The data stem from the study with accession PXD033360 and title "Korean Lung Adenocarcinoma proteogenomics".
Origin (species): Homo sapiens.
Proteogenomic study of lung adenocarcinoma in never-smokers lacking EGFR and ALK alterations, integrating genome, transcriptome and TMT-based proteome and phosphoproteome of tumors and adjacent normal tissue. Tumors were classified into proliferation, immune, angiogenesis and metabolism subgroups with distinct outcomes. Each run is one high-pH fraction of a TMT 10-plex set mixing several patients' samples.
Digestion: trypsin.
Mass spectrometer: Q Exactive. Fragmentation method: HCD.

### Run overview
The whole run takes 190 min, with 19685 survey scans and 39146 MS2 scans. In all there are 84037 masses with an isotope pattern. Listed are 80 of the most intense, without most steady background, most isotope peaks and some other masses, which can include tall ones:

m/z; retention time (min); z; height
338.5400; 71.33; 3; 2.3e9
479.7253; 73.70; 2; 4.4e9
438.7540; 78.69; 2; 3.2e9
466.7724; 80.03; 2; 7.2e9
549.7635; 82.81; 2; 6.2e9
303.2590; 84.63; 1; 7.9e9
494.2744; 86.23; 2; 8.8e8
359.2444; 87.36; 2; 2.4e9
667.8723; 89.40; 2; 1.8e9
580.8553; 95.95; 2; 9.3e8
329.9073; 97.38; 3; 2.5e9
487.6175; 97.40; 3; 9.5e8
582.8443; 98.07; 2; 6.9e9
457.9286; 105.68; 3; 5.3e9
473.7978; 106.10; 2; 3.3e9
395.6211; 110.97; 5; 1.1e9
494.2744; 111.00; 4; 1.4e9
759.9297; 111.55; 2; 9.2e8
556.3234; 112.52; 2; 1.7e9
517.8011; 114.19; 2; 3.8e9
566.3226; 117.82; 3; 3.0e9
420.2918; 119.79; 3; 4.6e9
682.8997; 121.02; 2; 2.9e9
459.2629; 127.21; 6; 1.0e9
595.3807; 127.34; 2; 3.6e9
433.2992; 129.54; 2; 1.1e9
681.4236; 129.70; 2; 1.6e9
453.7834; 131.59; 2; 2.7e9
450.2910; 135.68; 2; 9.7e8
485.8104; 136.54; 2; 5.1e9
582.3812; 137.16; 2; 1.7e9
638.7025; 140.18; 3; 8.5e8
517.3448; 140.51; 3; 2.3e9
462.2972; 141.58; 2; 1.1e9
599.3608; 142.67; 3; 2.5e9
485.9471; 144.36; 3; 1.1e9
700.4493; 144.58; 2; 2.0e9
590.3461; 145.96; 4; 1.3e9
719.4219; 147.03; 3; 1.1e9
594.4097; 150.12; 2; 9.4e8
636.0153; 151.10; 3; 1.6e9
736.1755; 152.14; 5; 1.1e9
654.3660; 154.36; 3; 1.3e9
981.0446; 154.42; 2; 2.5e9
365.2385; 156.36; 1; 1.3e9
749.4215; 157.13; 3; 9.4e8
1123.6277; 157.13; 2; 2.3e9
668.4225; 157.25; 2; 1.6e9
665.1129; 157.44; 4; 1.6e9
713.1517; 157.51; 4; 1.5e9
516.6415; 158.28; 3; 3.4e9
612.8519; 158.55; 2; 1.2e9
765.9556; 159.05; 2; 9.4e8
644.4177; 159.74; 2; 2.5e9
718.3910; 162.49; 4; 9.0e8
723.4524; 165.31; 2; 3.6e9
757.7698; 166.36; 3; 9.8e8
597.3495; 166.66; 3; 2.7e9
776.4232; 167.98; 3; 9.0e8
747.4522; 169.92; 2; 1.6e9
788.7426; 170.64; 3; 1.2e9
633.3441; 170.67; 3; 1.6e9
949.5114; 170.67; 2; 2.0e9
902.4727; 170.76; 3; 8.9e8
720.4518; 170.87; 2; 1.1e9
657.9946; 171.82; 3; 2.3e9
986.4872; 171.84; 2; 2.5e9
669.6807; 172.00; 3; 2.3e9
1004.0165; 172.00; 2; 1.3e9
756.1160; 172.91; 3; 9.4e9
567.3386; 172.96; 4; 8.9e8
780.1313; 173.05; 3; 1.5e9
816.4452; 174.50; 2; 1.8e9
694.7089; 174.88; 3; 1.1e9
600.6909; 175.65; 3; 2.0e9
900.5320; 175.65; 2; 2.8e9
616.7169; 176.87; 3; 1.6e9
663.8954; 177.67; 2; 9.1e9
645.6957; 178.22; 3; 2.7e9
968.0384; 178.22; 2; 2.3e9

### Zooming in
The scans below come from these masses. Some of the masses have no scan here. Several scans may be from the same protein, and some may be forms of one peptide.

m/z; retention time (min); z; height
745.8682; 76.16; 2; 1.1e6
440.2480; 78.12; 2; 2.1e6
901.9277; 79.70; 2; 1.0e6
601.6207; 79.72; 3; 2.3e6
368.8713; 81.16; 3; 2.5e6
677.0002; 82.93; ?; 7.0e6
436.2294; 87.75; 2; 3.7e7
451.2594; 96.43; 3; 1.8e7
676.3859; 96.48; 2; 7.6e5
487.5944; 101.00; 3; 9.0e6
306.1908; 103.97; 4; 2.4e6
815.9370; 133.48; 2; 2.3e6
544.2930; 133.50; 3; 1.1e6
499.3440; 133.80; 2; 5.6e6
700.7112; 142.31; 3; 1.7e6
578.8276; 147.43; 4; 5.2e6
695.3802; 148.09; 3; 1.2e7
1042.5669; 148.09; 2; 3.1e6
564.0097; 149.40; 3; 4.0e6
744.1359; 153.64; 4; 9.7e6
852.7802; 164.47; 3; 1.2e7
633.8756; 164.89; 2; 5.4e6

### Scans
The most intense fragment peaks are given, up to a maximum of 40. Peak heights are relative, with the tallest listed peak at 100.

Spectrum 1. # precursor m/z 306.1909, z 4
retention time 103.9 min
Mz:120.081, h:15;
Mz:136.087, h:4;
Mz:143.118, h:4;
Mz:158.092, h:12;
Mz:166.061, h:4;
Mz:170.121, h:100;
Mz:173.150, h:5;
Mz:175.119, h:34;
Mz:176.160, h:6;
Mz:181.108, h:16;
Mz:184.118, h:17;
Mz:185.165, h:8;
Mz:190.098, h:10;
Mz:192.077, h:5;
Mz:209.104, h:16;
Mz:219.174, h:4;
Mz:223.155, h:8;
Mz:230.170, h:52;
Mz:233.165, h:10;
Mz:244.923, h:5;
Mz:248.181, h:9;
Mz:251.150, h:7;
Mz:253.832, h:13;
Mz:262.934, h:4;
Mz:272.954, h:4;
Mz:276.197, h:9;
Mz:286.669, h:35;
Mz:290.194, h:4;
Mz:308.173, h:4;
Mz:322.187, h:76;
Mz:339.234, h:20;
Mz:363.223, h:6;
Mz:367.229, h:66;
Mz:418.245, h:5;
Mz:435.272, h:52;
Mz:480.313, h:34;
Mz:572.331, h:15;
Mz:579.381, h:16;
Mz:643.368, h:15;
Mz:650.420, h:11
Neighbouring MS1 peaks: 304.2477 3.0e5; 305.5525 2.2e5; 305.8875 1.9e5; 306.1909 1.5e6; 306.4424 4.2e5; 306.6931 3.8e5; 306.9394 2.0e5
Annotated peaks: 120.081 (immonium F) | 158.092 (y1-NH3) | 175.119 (y1) | 181.108 (internal AH-CO) | 184.118 (b1^2) | 209.104 (internal AH) | 223.155 (internal HL-CO) | 230.170 (whole tag) | 251.150 (internal HL) | 286.669 (y4^2) | 290.194 (b3^2) | 308.173 (internal VAH) | 322.187 (y2) | 339.234 (a1) | 367.229 (b1) | 418.245 (y3-NH3) | 435.272 (y3) | 480.313 (b2) | 572.331 (y4) | 579.381 (b3) | 643.368 (y5) | 650.420 (b4)
Plausible peptides:
- [+229.1629]-HLVAHLFR [confident]

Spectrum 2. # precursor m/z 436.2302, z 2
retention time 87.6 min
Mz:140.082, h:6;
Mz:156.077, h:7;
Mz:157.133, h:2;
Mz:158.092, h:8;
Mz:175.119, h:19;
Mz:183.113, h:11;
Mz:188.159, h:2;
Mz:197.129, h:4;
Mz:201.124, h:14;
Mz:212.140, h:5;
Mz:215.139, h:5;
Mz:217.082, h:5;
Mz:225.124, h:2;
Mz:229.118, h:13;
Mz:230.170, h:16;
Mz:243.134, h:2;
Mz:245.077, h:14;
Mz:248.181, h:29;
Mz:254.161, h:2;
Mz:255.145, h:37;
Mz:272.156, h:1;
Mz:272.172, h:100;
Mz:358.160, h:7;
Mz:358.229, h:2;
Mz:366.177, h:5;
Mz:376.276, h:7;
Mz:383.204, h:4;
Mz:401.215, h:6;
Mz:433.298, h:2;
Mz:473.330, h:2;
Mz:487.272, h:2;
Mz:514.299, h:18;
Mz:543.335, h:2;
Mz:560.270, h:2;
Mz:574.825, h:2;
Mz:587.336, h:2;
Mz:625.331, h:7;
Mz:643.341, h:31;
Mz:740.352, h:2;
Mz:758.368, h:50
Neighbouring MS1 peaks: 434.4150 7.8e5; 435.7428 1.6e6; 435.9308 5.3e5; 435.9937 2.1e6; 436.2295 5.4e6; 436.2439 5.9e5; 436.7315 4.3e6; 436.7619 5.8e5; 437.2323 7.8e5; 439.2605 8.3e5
Annotated peaks: nothing assigned
Plausible peptides: unknown

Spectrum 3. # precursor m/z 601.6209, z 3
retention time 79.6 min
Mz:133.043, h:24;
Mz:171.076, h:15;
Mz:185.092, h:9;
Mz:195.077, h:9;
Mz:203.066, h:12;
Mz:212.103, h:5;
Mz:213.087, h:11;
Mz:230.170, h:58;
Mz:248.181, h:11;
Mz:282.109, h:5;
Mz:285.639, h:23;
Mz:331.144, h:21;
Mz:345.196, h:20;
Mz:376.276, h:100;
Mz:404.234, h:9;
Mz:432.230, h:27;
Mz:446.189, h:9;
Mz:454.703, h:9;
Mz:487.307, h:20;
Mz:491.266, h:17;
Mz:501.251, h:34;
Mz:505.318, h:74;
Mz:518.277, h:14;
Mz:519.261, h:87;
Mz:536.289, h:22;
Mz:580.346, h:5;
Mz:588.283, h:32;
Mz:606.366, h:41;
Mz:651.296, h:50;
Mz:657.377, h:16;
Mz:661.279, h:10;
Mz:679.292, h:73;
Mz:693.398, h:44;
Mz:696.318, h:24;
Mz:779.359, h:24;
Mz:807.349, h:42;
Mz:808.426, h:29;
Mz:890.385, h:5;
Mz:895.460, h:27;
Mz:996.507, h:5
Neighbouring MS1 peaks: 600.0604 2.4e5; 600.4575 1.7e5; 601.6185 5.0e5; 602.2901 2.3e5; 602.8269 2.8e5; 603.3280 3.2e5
Annotated peaks: 133.043 (immonium C(cam)) | 203.066 (internal SD) | 230.170 (whole tag) | 345.196 (b1) | 376.276 (y1) | 404.234 (a2) | 432.230 (b2) | 487.307 (y2-H2O) | 491.266 (a3) | 501.251 (b3-H2O) | 505.318 (y2) | 519.261 (b3) | 606.366 (y3) | 651.296 (a4) | 661.279 (b4-H2O) | 679.292 (b4) | 693.398 (y4) | 779.359 (a5) | 807.349 (b5) | 808.426 (y5) | 890.385 (b6-H2O) | 895.460 (y6) | 996.507 (y7)
Plausible peptides:
- [+229.1629]-DSSC[+57.0215]QTSDSTEK[+229.1629] [confident]

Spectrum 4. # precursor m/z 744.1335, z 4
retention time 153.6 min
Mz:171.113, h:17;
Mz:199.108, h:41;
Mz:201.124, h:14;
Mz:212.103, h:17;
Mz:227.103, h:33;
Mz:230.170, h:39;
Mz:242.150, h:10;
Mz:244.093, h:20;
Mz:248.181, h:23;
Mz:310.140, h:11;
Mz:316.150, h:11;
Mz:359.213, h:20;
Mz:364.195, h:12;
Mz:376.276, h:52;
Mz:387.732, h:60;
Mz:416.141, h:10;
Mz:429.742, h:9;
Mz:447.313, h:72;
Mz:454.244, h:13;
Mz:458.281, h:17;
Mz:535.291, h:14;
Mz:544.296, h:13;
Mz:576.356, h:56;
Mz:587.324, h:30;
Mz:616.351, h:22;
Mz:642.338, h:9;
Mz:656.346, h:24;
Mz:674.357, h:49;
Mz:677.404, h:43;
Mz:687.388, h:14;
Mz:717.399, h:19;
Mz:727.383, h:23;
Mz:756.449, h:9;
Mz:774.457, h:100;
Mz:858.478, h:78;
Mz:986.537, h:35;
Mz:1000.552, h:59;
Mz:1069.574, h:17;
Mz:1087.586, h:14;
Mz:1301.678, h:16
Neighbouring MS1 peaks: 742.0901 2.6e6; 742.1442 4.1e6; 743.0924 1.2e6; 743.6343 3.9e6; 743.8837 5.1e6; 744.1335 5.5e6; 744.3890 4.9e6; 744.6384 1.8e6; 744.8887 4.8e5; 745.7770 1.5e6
Annotated peaks: 171.113 (internal PT-CO) | 199.108 (internal PT) | 201.124 (internal TV) | 227.103 (internal PE) | 230.170 (whole tag) | 242.150 (internal LQ) | 244.093 (internal NE) | 316.150 (internal VES) | 359.213 (b1) | 376.276 (y1) | 387.732 (y5^2) | 416.141 (internal NEGD) | 447.313 (y2) | 458.281 (b2) | 576.356 (y3) | 587.324 (b3) | 656.346 (b4-H2O) | 674.357 (b4) | 677.404 (y4) | 727.383 (b5-H2O) | 756.449 (y5-H2O) | 774.457 (y5) | 858.478 (b6) | 986.537 (b7) | 1000.552 (y7) | 1069.574 (b8-H2O) | 1087.586 (b8) | 1301.678 (b10)
Plausible peptides:
- [+229.1629]-EVESALQTVDLNEGDAAPEPTEAK[+229.1629] picked at isotope +2 [probable]
- [+229.1629]-EVESALQTVDLN[+0.9840]EGDAAPEPTEAK[+229.1629] picked at isotope +1 [unlikely]

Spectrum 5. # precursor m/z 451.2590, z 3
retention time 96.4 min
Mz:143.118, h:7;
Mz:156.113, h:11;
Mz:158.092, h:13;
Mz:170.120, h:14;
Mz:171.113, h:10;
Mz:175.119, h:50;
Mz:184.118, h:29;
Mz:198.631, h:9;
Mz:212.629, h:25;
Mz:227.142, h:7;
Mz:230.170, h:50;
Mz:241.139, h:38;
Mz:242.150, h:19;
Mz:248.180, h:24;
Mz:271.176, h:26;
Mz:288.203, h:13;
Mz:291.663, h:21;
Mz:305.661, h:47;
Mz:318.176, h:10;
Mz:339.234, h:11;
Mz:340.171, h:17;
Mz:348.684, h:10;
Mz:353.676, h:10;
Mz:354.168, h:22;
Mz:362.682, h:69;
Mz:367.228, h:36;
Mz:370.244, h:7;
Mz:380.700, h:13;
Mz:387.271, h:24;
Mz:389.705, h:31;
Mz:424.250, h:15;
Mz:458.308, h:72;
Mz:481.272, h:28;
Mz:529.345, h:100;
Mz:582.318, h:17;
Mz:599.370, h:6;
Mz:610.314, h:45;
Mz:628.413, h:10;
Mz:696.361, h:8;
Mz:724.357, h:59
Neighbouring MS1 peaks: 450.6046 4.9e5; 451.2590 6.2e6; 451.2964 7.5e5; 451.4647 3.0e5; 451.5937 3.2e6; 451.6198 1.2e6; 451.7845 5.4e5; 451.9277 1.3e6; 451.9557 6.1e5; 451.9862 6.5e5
Annotated peaks: 143.118 (internal VA-CO) | 158.092 (y1-NH3) | 171.113 (internal VA) | 175.119 (y1) | 184.118 (b1^2) | 212.629 (b2^2) | 230.170 (whole tag) | 241.139 (b3^2) | 242.150 (internal VAA) | 271.176 (y2-NH3) | 288.203 (y2) | 305.661 (b4^2) | 339.234 (a1) | 353.676 (b5-H2O^2) | 354.168 (b5-NH3^2) | 362.682 (b5^2) | 367.228 (b1) | 370.244 (y3-NH3) | 387.271 (y3) | 424.250 (b2) | 458.308 (y4) | 481.272 (b3) | 529.345 (y5) | 582.318 (a4) | 610.314 (b4) | 628.413 (y6) | 696.361 (a5) | 724.357 (b5)
Plausible peptides:
- [+229.1629]-HGGENVAAVLR [confident]

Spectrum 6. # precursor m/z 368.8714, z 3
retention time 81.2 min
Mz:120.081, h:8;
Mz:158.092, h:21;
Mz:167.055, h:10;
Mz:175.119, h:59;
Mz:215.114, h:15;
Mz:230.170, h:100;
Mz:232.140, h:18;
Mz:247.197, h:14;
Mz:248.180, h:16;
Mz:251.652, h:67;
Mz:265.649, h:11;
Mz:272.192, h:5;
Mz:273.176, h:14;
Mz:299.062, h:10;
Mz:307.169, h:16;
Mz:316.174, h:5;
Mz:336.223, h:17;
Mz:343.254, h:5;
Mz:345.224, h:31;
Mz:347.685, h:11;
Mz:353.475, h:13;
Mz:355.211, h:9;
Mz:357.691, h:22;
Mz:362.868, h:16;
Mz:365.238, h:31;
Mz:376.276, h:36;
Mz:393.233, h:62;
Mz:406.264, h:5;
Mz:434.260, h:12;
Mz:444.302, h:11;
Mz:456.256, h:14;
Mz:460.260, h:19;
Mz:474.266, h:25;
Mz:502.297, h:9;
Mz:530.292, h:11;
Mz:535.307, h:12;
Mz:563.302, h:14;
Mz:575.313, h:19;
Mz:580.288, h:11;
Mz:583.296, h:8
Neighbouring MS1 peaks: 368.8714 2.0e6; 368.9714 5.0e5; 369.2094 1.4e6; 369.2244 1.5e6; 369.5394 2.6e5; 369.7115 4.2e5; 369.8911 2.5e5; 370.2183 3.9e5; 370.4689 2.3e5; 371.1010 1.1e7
Annotated peaks: 158.092 (y1-NH3) | 175.119 (y1) | 215.114 (y2-NH3) | 230.170 (whole tag) | 232.140 (y2) | 265.649 (b2^2) | 307.169 (b3-H2O^2) | 316.174 (b3^2) | 345.224 (y3) | 347.685 (y6-H2O^2) | 362.868 (prec-H2O^3) | 365.238 (a1) | 393.233 (b1) | 456.256 (y4-H2O) | 474.266 (y4) | 502.297 (a2) | 530.292 (b2) | 575.313 (y5)
Plausible peptides:
- [+229.1629]-YHTELGR [confident]

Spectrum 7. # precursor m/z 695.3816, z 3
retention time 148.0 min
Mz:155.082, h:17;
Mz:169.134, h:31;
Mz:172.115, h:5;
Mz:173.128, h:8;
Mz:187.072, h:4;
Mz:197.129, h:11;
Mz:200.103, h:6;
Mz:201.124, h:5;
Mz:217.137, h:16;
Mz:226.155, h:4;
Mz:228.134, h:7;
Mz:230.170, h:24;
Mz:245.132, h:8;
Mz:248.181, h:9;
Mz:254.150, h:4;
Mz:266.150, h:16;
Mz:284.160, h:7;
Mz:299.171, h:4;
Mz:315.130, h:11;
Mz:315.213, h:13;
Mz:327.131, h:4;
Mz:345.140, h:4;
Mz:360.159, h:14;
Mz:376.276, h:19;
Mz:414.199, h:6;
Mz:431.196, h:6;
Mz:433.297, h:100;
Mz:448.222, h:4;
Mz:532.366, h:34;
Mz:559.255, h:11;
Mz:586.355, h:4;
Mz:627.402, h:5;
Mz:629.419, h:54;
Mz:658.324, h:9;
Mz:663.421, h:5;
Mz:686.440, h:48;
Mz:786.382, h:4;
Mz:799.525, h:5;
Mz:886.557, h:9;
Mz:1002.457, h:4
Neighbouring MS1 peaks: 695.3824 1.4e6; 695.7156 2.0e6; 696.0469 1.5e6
Annotated peaks: 155.082 (internal GP) | 169.134 (internal PV-CO) | 173.128 (internal SI-CO) | 187.072 (internal DA) | 197.129 (internal PV) | 200.103 (internal AQ) | 201.124 (internal SI) | 217.137 (a2) | 228.134 (internal QV) | 230.170 (whole tag) | 245.132 (b2) | 254.150 (internal GPV) | 266.150 (internal PVS-H2O) | 284.160 (internal PVS) | 299.171 (internal AQV) | 315.130 (internal DAQ) | 315.213 (y4^2) | 327.131 (internal QTD-H2O) | 345.140 (internal QTD) | 360.159 (b3) | 376.276 (y1) | 414.199 (internal DAQV) | 431.196 (b4) | 433.297 (y2) | 532.366 (y3) | 559.255 (b5) | 629.419 (y4) | 658.324 (b6) | 686.440 (y5) | 786.382 (b7) | 799.525 (y6) | 886.557 (y7) | 1002.457 (b9)
Plausible peptides:
- MLDAQVQTDPVSIGPVGK[+229.1629] [confident]

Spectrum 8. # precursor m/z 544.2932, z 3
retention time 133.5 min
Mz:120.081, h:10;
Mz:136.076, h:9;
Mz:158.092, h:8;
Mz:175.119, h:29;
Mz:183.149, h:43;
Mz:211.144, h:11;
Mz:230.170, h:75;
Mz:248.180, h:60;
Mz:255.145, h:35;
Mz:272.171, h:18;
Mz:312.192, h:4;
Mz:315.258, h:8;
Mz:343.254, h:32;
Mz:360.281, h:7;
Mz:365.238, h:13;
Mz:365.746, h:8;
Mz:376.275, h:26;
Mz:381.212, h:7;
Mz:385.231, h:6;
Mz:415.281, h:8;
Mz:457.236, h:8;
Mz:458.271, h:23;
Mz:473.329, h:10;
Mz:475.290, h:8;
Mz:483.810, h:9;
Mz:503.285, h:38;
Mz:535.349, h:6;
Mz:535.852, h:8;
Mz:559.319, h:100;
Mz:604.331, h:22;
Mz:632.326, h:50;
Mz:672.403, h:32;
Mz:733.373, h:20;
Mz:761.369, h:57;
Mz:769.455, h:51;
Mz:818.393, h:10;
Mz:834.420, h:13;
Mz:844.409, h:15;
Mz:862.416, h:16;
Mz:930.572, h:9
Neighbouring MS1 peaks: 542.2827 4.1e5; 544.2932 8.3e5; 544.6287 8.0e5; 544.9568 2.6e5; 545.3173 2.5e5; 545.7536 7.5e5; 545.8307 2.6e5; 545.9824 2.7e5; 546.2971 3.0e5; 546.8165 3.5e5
Annotated peaks: 158.092 (y1-NH3) | 175.119 (y1) | 183.149 (internal PI-CO) | 211.144 (internal PI) | 230.170 (whole tag) | 255.145 (y2-NH3) | 272.171 (y2) | 312.192 (internal TPI) | 315.258 (a1) | 343.254 (b1) | 385.231 (y7^2) | 458.271 (y4) | 475.290 (a2) | 503.285 (b2) | 559.319 (y5) | 604.331 (a3) | 632.326 (b3) | 672.403 (y6) | 733.373 (a4) | 761.369 (b4) | 769.455 (y7) | 834.420 (a5) | 844.409 (b5-H2O) | 862.416 (b5)
Plausible peptides:
- [+229.1629]-LC[+57.0215]EETPITSVPR [confident]

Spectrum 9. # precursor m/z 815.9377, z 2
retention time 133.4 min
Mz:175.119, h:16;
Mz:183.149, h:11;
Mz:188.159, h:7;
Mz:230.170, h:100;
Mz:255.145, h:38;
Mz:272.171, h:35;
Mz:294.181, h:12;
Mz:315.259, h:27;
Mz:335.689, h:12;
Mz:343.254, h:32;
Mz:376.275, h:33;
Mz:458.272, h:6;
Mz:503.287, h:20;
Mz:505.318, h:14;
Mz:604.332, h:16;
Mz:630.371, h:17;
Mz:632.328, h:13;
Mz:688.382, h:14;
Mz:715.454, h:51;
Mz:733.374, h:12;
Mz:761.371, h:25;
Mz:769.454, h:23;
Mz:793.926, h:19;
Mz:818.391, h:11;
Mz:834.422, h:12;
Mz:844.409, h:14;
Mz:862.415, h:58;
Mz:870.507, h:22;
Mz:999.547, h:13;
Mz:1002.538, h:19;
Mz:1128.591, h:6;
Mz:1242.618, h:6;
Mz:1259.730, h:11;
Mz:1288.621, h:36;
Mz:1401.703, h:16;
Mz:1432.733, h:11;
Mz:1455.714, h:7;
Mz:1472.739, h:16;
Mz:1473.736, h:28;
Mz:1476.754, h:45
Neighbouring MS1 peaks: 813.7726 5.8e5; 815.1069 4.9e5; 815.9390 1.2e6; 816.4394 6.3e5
The same neutral mass as scan 8, in a different charge state and at about the same time. The peaks in common include scan 8's b2, b3, b4, b5, y1, y2, y4 and y7.
Annotated peaks: 175.119 (y1) | 230.170 (whole tag) | 255.145 (y2-NH3) | 272.171 (y2) | 315.259 (a1) | 343.254 (b1) | 458.272 (y4) | 503.287 (b2) | 604.332 (a3) | 632.328 (b3) | 733.374 (a4) | 761.371 (b4) | 769.454 (y7) | 834.422 (a5) | 844.409 (b5-H2O) | 862.415 (b5) | 870.507 (y8) | 999.547 (y9) | 1128.591 (y10) | 1242.618 (b9-H2O) | 1288.621 (y11)
Plausible peptides:
- [+229.1629]-LC[+57.0215]EETPITSVPR [confident]

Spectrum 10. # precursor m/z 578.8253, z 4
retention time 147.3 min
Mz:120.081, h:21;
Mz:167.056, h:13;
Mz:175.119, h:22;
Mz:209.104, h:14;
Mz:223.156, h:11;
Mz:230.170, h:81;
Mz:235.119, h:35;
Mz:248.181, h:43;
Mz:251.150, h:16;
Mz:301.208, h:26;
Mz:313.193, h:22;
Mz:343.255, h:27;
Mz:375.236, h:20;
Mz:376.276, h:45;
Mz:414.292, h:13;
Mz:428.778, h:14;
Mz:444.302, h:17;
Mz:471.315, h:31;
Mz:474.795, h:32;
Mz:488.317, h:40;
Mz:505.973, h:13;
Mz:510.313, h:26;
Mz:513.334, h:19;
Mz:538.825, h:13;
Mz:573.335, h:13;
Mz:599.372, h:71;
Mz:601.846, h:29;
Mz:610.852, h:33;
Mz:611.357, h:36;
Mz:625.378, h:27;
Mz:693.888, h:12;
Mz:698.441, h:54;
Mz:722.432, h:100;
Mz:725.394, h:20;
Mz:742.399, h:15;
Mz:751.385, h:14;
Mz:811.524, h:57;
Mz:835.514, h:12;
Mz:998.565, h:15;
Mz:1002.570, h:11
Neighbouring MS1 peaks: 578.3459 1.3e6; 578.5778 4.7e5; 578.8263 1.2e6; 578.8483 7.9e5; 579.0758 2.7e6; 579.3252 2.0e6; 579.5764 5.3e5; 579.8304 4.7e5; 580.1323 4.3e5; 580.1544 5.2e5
Annotated peaks: 175.119 (y1) | 209.104 (internal HA) | 223.156 (internal LH-CO) | 230.170 (whole tag) | 235.119 (internal PH) | 251.150 (internal LH) | 313.193 (y5^2) | 343.255 (b1) | 375.236 (y3) | 471.315 (b2) | 474.795 (b6^2) | 488.317 (y4) | 510.313 (b7^2) | 538.825 (b8^2) | 573.335 (b9-H2O^2) | 599.372 (b3) | 601.846 (b10-H2O^2) | 610.852 (b10^2) | 611.357 (b10^2 M+1) | 625.378 (y5) | 698.441 (b4) | 722.432 (y6) | 751.385 (y14^2) | 811.524 (b5) | 835.514 (y7)
Plausible peptides:
- [+229.1629]-LQQVLHAGSGPC[+57.0215]LPHLLSR [confident]

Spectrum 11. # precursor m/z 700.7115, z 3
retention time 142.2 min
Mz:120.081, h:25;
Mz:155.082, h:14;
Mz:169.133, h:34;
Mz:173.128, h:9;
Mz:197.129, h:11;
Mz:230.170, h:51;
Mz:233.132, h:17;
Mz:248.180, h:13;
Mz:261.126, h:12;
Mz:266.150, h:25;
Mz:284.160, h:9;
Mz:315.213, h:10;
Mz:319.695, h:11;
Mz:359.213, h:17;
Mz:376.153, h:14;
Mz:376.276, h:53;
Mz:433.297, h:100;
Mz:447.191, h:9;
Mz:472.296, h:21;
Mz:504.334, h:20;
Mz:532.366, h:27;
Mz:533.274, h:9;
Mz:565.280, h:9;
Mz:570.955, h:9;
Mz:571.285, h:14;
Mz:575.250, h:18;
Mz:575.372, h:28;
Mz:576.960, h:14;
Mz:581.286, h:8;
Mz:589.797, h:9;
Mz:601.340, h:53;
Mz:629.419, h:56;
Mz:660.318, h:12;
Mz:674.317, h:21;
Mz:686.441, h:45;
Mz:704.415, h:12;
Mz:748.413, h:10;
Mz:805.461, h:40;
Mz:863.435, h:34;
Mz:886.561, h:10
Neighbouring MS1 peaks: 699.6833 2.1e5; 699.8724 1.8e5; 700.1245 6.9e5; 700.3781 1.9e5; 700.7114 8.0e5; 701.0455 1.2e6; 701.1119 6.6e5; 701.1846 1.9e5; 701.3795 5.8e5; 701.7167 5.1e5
Relative to scan 7, the neutral mass is about 15.99 Da heavier. Shared peaks include that scan's y1, y2, y3, y4, y4^2, y5 and y7. Moved by the same mass: that scan's b2 to 261.126, b3 to 376.153, b4 to 447.191, b5 to 575.250, b6 to 674.317.
Annotated peaks: 155.082 (internal GP) | 197.129 (b2-CH4SO) | 230.170 (whole tag) | 233.132 (a2) | 261.126 (b2) | 266.150 (internal PVS-H2O) | 284.160 (internal PVS) | 315.213 (y4^2) | 376.153 (b3) | 376.276 (y1) | 433.297 (y2) | 447.191 (b4) | 532.366 (y3) | 575.250 (b5) | 629.419 (y4) | 674.317 (b6) | 686.441 (y5) | 886.561 (y7)
Plausible peptides:
- M[+15.9949]LDAQVQTDPVSIGPVGK[+229.1629] [confident]

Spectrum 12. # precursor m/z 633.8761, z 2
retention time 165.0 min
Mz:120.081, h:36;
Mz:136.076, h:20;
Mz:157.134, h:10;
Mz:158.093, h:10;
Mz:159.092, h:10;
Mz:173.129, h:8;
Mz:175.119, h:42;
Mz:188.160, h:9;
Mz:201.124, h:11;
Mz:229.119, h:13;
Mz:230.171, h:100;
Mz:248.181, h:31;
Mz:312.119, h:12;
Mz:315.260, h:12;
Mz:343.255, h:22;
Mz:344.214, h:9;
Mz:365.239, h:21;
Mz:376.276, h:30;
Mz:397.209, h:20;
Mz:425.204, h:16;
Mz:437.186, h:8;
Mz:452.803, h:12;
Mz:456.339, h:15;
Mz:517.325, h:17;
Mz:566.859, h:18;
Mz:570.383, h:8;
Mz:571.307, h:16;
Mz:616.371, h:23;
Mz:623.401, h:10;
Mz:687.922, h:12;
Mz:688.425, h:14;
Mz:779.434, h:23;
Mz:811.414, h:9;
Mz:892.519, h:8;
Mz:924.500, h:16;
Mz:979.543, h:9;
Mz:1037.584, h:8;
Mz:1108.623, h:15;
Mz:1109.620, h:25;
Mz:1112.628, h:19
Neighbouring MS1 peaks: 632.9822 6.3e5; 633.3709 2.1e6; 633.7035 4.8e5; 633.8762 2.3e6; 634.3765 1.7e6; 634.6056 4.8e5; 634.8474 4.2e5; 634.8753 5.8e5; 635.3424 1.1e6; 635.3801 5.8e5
Annotated peaks: 136.076 (immonium Y) | 158.093 (y1-NH3) | 175.119 (y1) | 230.171 (whole tag) | 315.260 (a1) | 343.255 (b1) | 397.209 (y6-H2O^2) | 437.186 (internal LC[+57.0215]Y) | 456.339 (b2) | 616.371 (b3) | 779.434 (b4) | 811.414 (y6) | 892.519 (b5) | 924.500 (y7) | 979.543 (b6)
Plausible peptides:
- [+229.1629]-LLC[+57.0215]YISLR [confident]

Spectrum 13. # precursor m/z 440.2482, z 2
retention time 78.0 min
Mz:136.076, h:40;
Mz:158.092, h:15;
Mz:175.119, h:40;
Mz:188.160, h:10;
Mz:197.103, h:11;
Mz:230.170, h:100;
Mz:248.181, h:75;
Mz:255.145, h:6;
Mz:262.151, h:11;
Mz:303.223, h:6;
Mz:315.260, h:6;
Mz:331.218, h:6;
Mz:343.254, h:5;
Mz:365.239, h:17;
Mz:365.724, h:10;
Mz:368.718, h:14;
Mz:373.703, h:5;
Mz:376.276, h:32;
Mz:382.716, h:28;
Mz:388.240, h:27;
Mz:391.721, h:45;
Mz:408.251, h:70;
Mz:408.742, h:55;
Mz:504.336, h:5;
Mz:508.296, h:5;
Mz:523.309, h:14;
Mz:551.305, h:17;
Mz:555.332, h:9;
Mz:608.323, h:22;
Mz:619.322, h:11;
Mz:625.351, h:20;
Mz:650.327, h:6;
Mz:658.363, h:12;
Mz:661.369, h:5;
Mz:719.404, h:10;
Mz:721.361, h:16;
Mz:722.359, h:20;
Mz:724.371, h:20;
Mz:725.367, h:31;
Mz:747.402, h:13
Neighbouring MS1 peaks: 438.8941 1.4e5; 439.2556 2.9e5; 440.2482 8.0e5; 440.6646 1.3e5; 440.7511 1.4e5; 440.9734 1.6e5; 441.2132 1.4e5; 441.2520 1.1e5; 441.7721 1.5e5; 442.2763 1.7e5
Annotated peaks: nothing assigned
Plausible peptides: no confident match

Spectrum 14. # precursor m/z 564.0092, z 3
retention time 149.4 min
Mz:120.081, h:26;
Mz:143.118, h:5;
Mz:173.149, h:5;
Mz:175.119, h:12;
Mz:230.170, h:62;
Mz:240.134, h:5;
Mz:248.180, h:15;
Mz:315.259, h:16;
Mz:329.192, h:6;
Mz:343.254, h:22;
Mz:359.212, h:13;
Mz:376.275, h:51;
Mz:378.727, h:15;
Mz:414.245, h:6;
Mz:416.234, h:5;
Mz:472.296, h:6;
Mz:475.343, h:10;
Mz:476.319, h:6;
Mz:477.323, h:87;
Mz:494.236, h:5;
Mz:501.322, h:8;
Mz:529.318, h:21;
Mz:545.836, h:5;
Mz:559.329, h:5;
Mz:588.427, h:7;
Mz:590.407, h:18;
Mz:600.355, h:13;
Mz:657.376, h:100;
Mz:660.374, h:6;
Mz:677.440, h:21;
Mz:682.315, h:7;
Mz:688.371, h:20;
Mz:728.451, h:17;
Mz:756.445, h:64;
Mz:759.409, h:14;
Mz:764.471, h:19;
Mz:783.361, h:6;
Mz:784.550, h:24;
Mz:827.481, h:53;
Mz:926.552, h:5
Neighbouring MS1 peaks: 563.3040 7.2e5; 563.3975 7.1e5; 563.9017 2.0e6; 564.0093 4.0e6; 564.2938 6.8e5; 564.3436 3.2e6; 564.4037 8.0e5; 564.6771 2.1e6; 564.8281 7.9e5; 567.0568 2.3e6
Annotated peaks: 230.170 (whole tag) | 359.212 (b1) | 376.275 (y1) | 416.234 (b2) | 477.323 (y2) | 501.322 (a3) | 529.318 (b3) | 545.836 (y9^2) | 590.407 (y3) | 600.355 (b4) | 657.376 (b5) | 677.440 (y4) | 728.451 (a6) | 756.445 (b6) | 764.471 (y5) | 827.481 (b7) | 926.552 (b8)
Plausible peptides:
- [+229.1629]-EGIAGVAVSSITK[+229.1629] [confident]

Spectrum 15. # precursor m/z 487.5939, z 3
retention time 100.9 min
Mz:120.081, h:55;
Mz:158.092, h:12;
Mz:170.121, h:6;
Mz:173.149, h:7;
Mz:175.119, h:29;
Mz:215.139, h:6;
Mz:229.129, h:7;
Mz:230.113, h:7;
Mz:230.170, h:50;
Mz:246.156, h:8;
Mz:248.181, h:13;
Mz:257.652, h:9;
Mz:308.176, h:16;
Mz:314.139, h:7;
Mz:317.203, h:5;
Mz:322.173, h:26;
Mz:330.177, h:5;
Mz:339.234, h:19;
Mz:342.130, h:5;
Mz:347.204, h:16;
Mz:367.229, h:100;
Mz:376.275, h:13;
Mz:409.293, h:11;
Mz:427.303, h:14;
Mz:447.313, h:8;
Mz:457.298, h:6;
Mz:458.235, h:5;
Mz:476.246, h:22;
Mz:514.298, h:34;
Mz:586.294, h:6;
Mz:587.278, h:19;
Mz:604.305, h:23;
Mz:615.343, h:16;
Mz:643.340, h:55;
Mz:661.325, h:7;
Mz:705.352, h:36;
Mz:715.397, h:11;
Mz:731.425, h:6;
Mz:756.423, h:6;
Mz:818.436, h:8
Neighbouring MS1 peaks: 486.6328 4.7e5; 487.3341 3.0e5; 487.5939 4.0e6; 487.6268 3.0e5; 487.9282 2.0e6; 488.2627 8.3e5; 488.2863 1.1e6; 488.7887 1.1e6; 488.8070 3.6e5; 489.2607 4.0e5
Annotated peaks: 120.081 (immonium F) | 158.092 (y1-NH3) | 175.119 (y1) | 215.139 (internal IT) | 229.129 (y2-NH3) | 230.113 (y4-NH3^2) | 230.170 (whole tag) | 246.156 (y2) | 257.652 (b2^2) | 322.173 (b3^2) | 330.177 (y3-NH3) | 339.234 (a1) | 347.204 (y3) | 367.229 (b1) | 458.235 (y4-H2O) | 476.246 (y4) | 514.298 (b2) | 586.294 (y5-H2O) | 587.278 (y5-NH3) | 604.305 (y5) | 615.343 (a3) | 643.340 (b3) | 705.352 (y6) | 756.423 (b4) | 818.436 (y7)
Plausible peptides:
- [+229.1629]-HFEITQETAR [confident]

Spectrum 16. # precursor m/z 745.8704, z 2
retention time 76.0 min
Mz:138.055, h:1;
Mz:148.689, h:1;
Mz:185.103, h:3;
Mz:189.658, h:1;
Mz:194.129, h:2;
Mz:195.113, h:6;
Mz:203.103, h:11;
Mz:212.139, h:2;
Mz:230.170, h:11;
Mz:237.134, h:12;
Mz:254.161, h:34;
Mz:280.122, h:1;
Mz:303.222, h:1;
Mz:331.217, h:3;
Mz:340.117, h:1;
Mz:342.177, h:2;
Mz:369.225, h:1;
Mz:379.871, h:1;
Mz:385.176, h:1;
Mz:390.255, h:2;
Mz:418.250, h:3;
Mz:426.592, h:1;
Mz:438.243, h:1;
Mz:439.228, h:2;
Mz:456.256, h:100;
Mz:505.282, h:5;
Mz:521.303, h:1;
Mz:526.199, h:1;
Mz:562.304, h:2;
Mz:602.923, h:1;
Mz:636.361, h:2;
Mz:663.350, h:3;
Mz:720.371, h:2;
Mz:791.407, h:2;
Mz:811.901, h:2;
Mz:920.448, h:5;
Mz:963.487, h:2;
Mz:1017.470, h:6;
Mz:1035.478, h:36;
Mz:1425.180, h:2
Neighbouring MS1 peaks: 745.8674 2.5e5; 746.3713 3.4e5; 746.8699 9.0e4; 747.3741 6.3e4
Annotated peaks: 203.103 (y2) | 230.170 (whole tag) | 254.161 (internal PR) | 303.222 (a1) | 331.217 (b1) | 342.177 (y3-NH3) | 390.255 (a2) | 418.250 (b2) | 438.243 (y4-H2O) | 439.228 (y4-NH3) | 456.256 (y4) | 505.282 (b3) | 562.304 (b4) | 663.350 (b5) | 720.371 (b6) | 791.407 (b7) | 920.448 (b8) | 1017.470 (b9-H2O) | 1035.478 (b9)
Plausible peptides:
- [+229.1629]-TSSGTGAEDPRPS [confident]

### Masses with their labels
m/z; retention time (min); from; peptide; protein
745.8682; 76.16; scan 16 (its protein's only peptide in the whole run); [+229.1629]-TSSGTGAEDPRPS; INSR (rests on one peptide)
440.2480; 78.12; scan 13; unknown; -
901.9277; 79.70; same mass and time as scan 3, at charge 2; [+229.1629]-DSSC[+57.0215]QTSDSTEK[+229.1629]; BCAS1
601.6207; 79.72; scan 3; [+229.1629]-DSSC[+57.0215]QTSDSTEK[+229.1629]; BCAS1
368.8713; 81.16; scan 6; [+229.1629]-YHTELGR; HELZ2
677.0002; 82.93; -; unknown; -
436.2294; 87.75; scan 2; unknown; -
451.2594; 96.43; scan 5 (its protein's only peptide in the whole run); [+229.1629]-HGGENVAAVLR; ILVBL (rests on one peptide)
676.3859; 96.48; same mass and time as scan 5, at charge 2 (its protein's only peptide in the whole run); [+229.1629]-HGGENVAAVLR; ILVBL (rests on one peptide)
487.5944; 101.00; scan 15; [+229.1629]-HFEITQETAR; GMIP
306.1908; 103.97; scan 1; [+229.1629]-HLVAHLFR; GMIP
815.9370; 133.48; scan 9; [+229.1629]-LC[+57.0215]EETPITSVPR; GMIP
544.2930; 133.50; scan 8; [+229.1629]-LC[+57.0215]EETPITSVPR; GMIP
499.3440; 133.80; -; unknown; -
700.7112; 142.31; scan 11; M[+15.9949]LDAQVQTDPVSIGPVGK[+229.1629]; BCAS1
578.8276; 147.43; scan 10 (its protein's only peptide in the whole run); [+229.1629]-LQQVLHAGSGPC[+57.0215]LPHLLSR; SERPINF2 (rests on one peptide)
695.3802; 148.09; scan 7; MLDAQVQTDPVSIGPVGK[+229.1629]; BCAS1
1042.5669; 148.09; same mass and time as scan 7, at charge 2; MLDAQVQTDPVSIGPVGK[+229.1629]; BCAS1
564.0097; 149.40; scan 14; [+229.1629]-EGIAGVAVSSITK[+229.1629]; HELZ2
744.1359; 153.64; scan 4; [+229.1629]-EVESALQTVDLNEGDAAPEPTEAK[+229.1629] picked at isotope +2; BCAS1
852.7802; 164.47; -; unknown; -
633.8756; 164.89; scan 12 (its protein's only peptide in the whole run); [+229.1629]-LLC[+57.0215]YISLR; TASOR (rests on one peptide)

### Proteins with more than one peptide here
- Scans 1, 8, 9 and 15: 3 peptides of GEM-interacting protein (GMIP, Q9P107). These scans cover residues 688-695, 894-905 and 933-942 of its 970 residues.
- Scans 3, 4, 7 and 11: 3 peptides of Breast carcinoma-amplified sequence 1 (BCAS1, O75363). These scans cover residues 408-431, 468-479 and 565-582 of its 584 residues.
- Scans 6 and 14: 2 peptides of 3'-5' exoribonuclease HELZ2 (HELZ2, Q9BYK8). These scans cover residues 1570-1576 and 2785-2797 of its 2896 residues.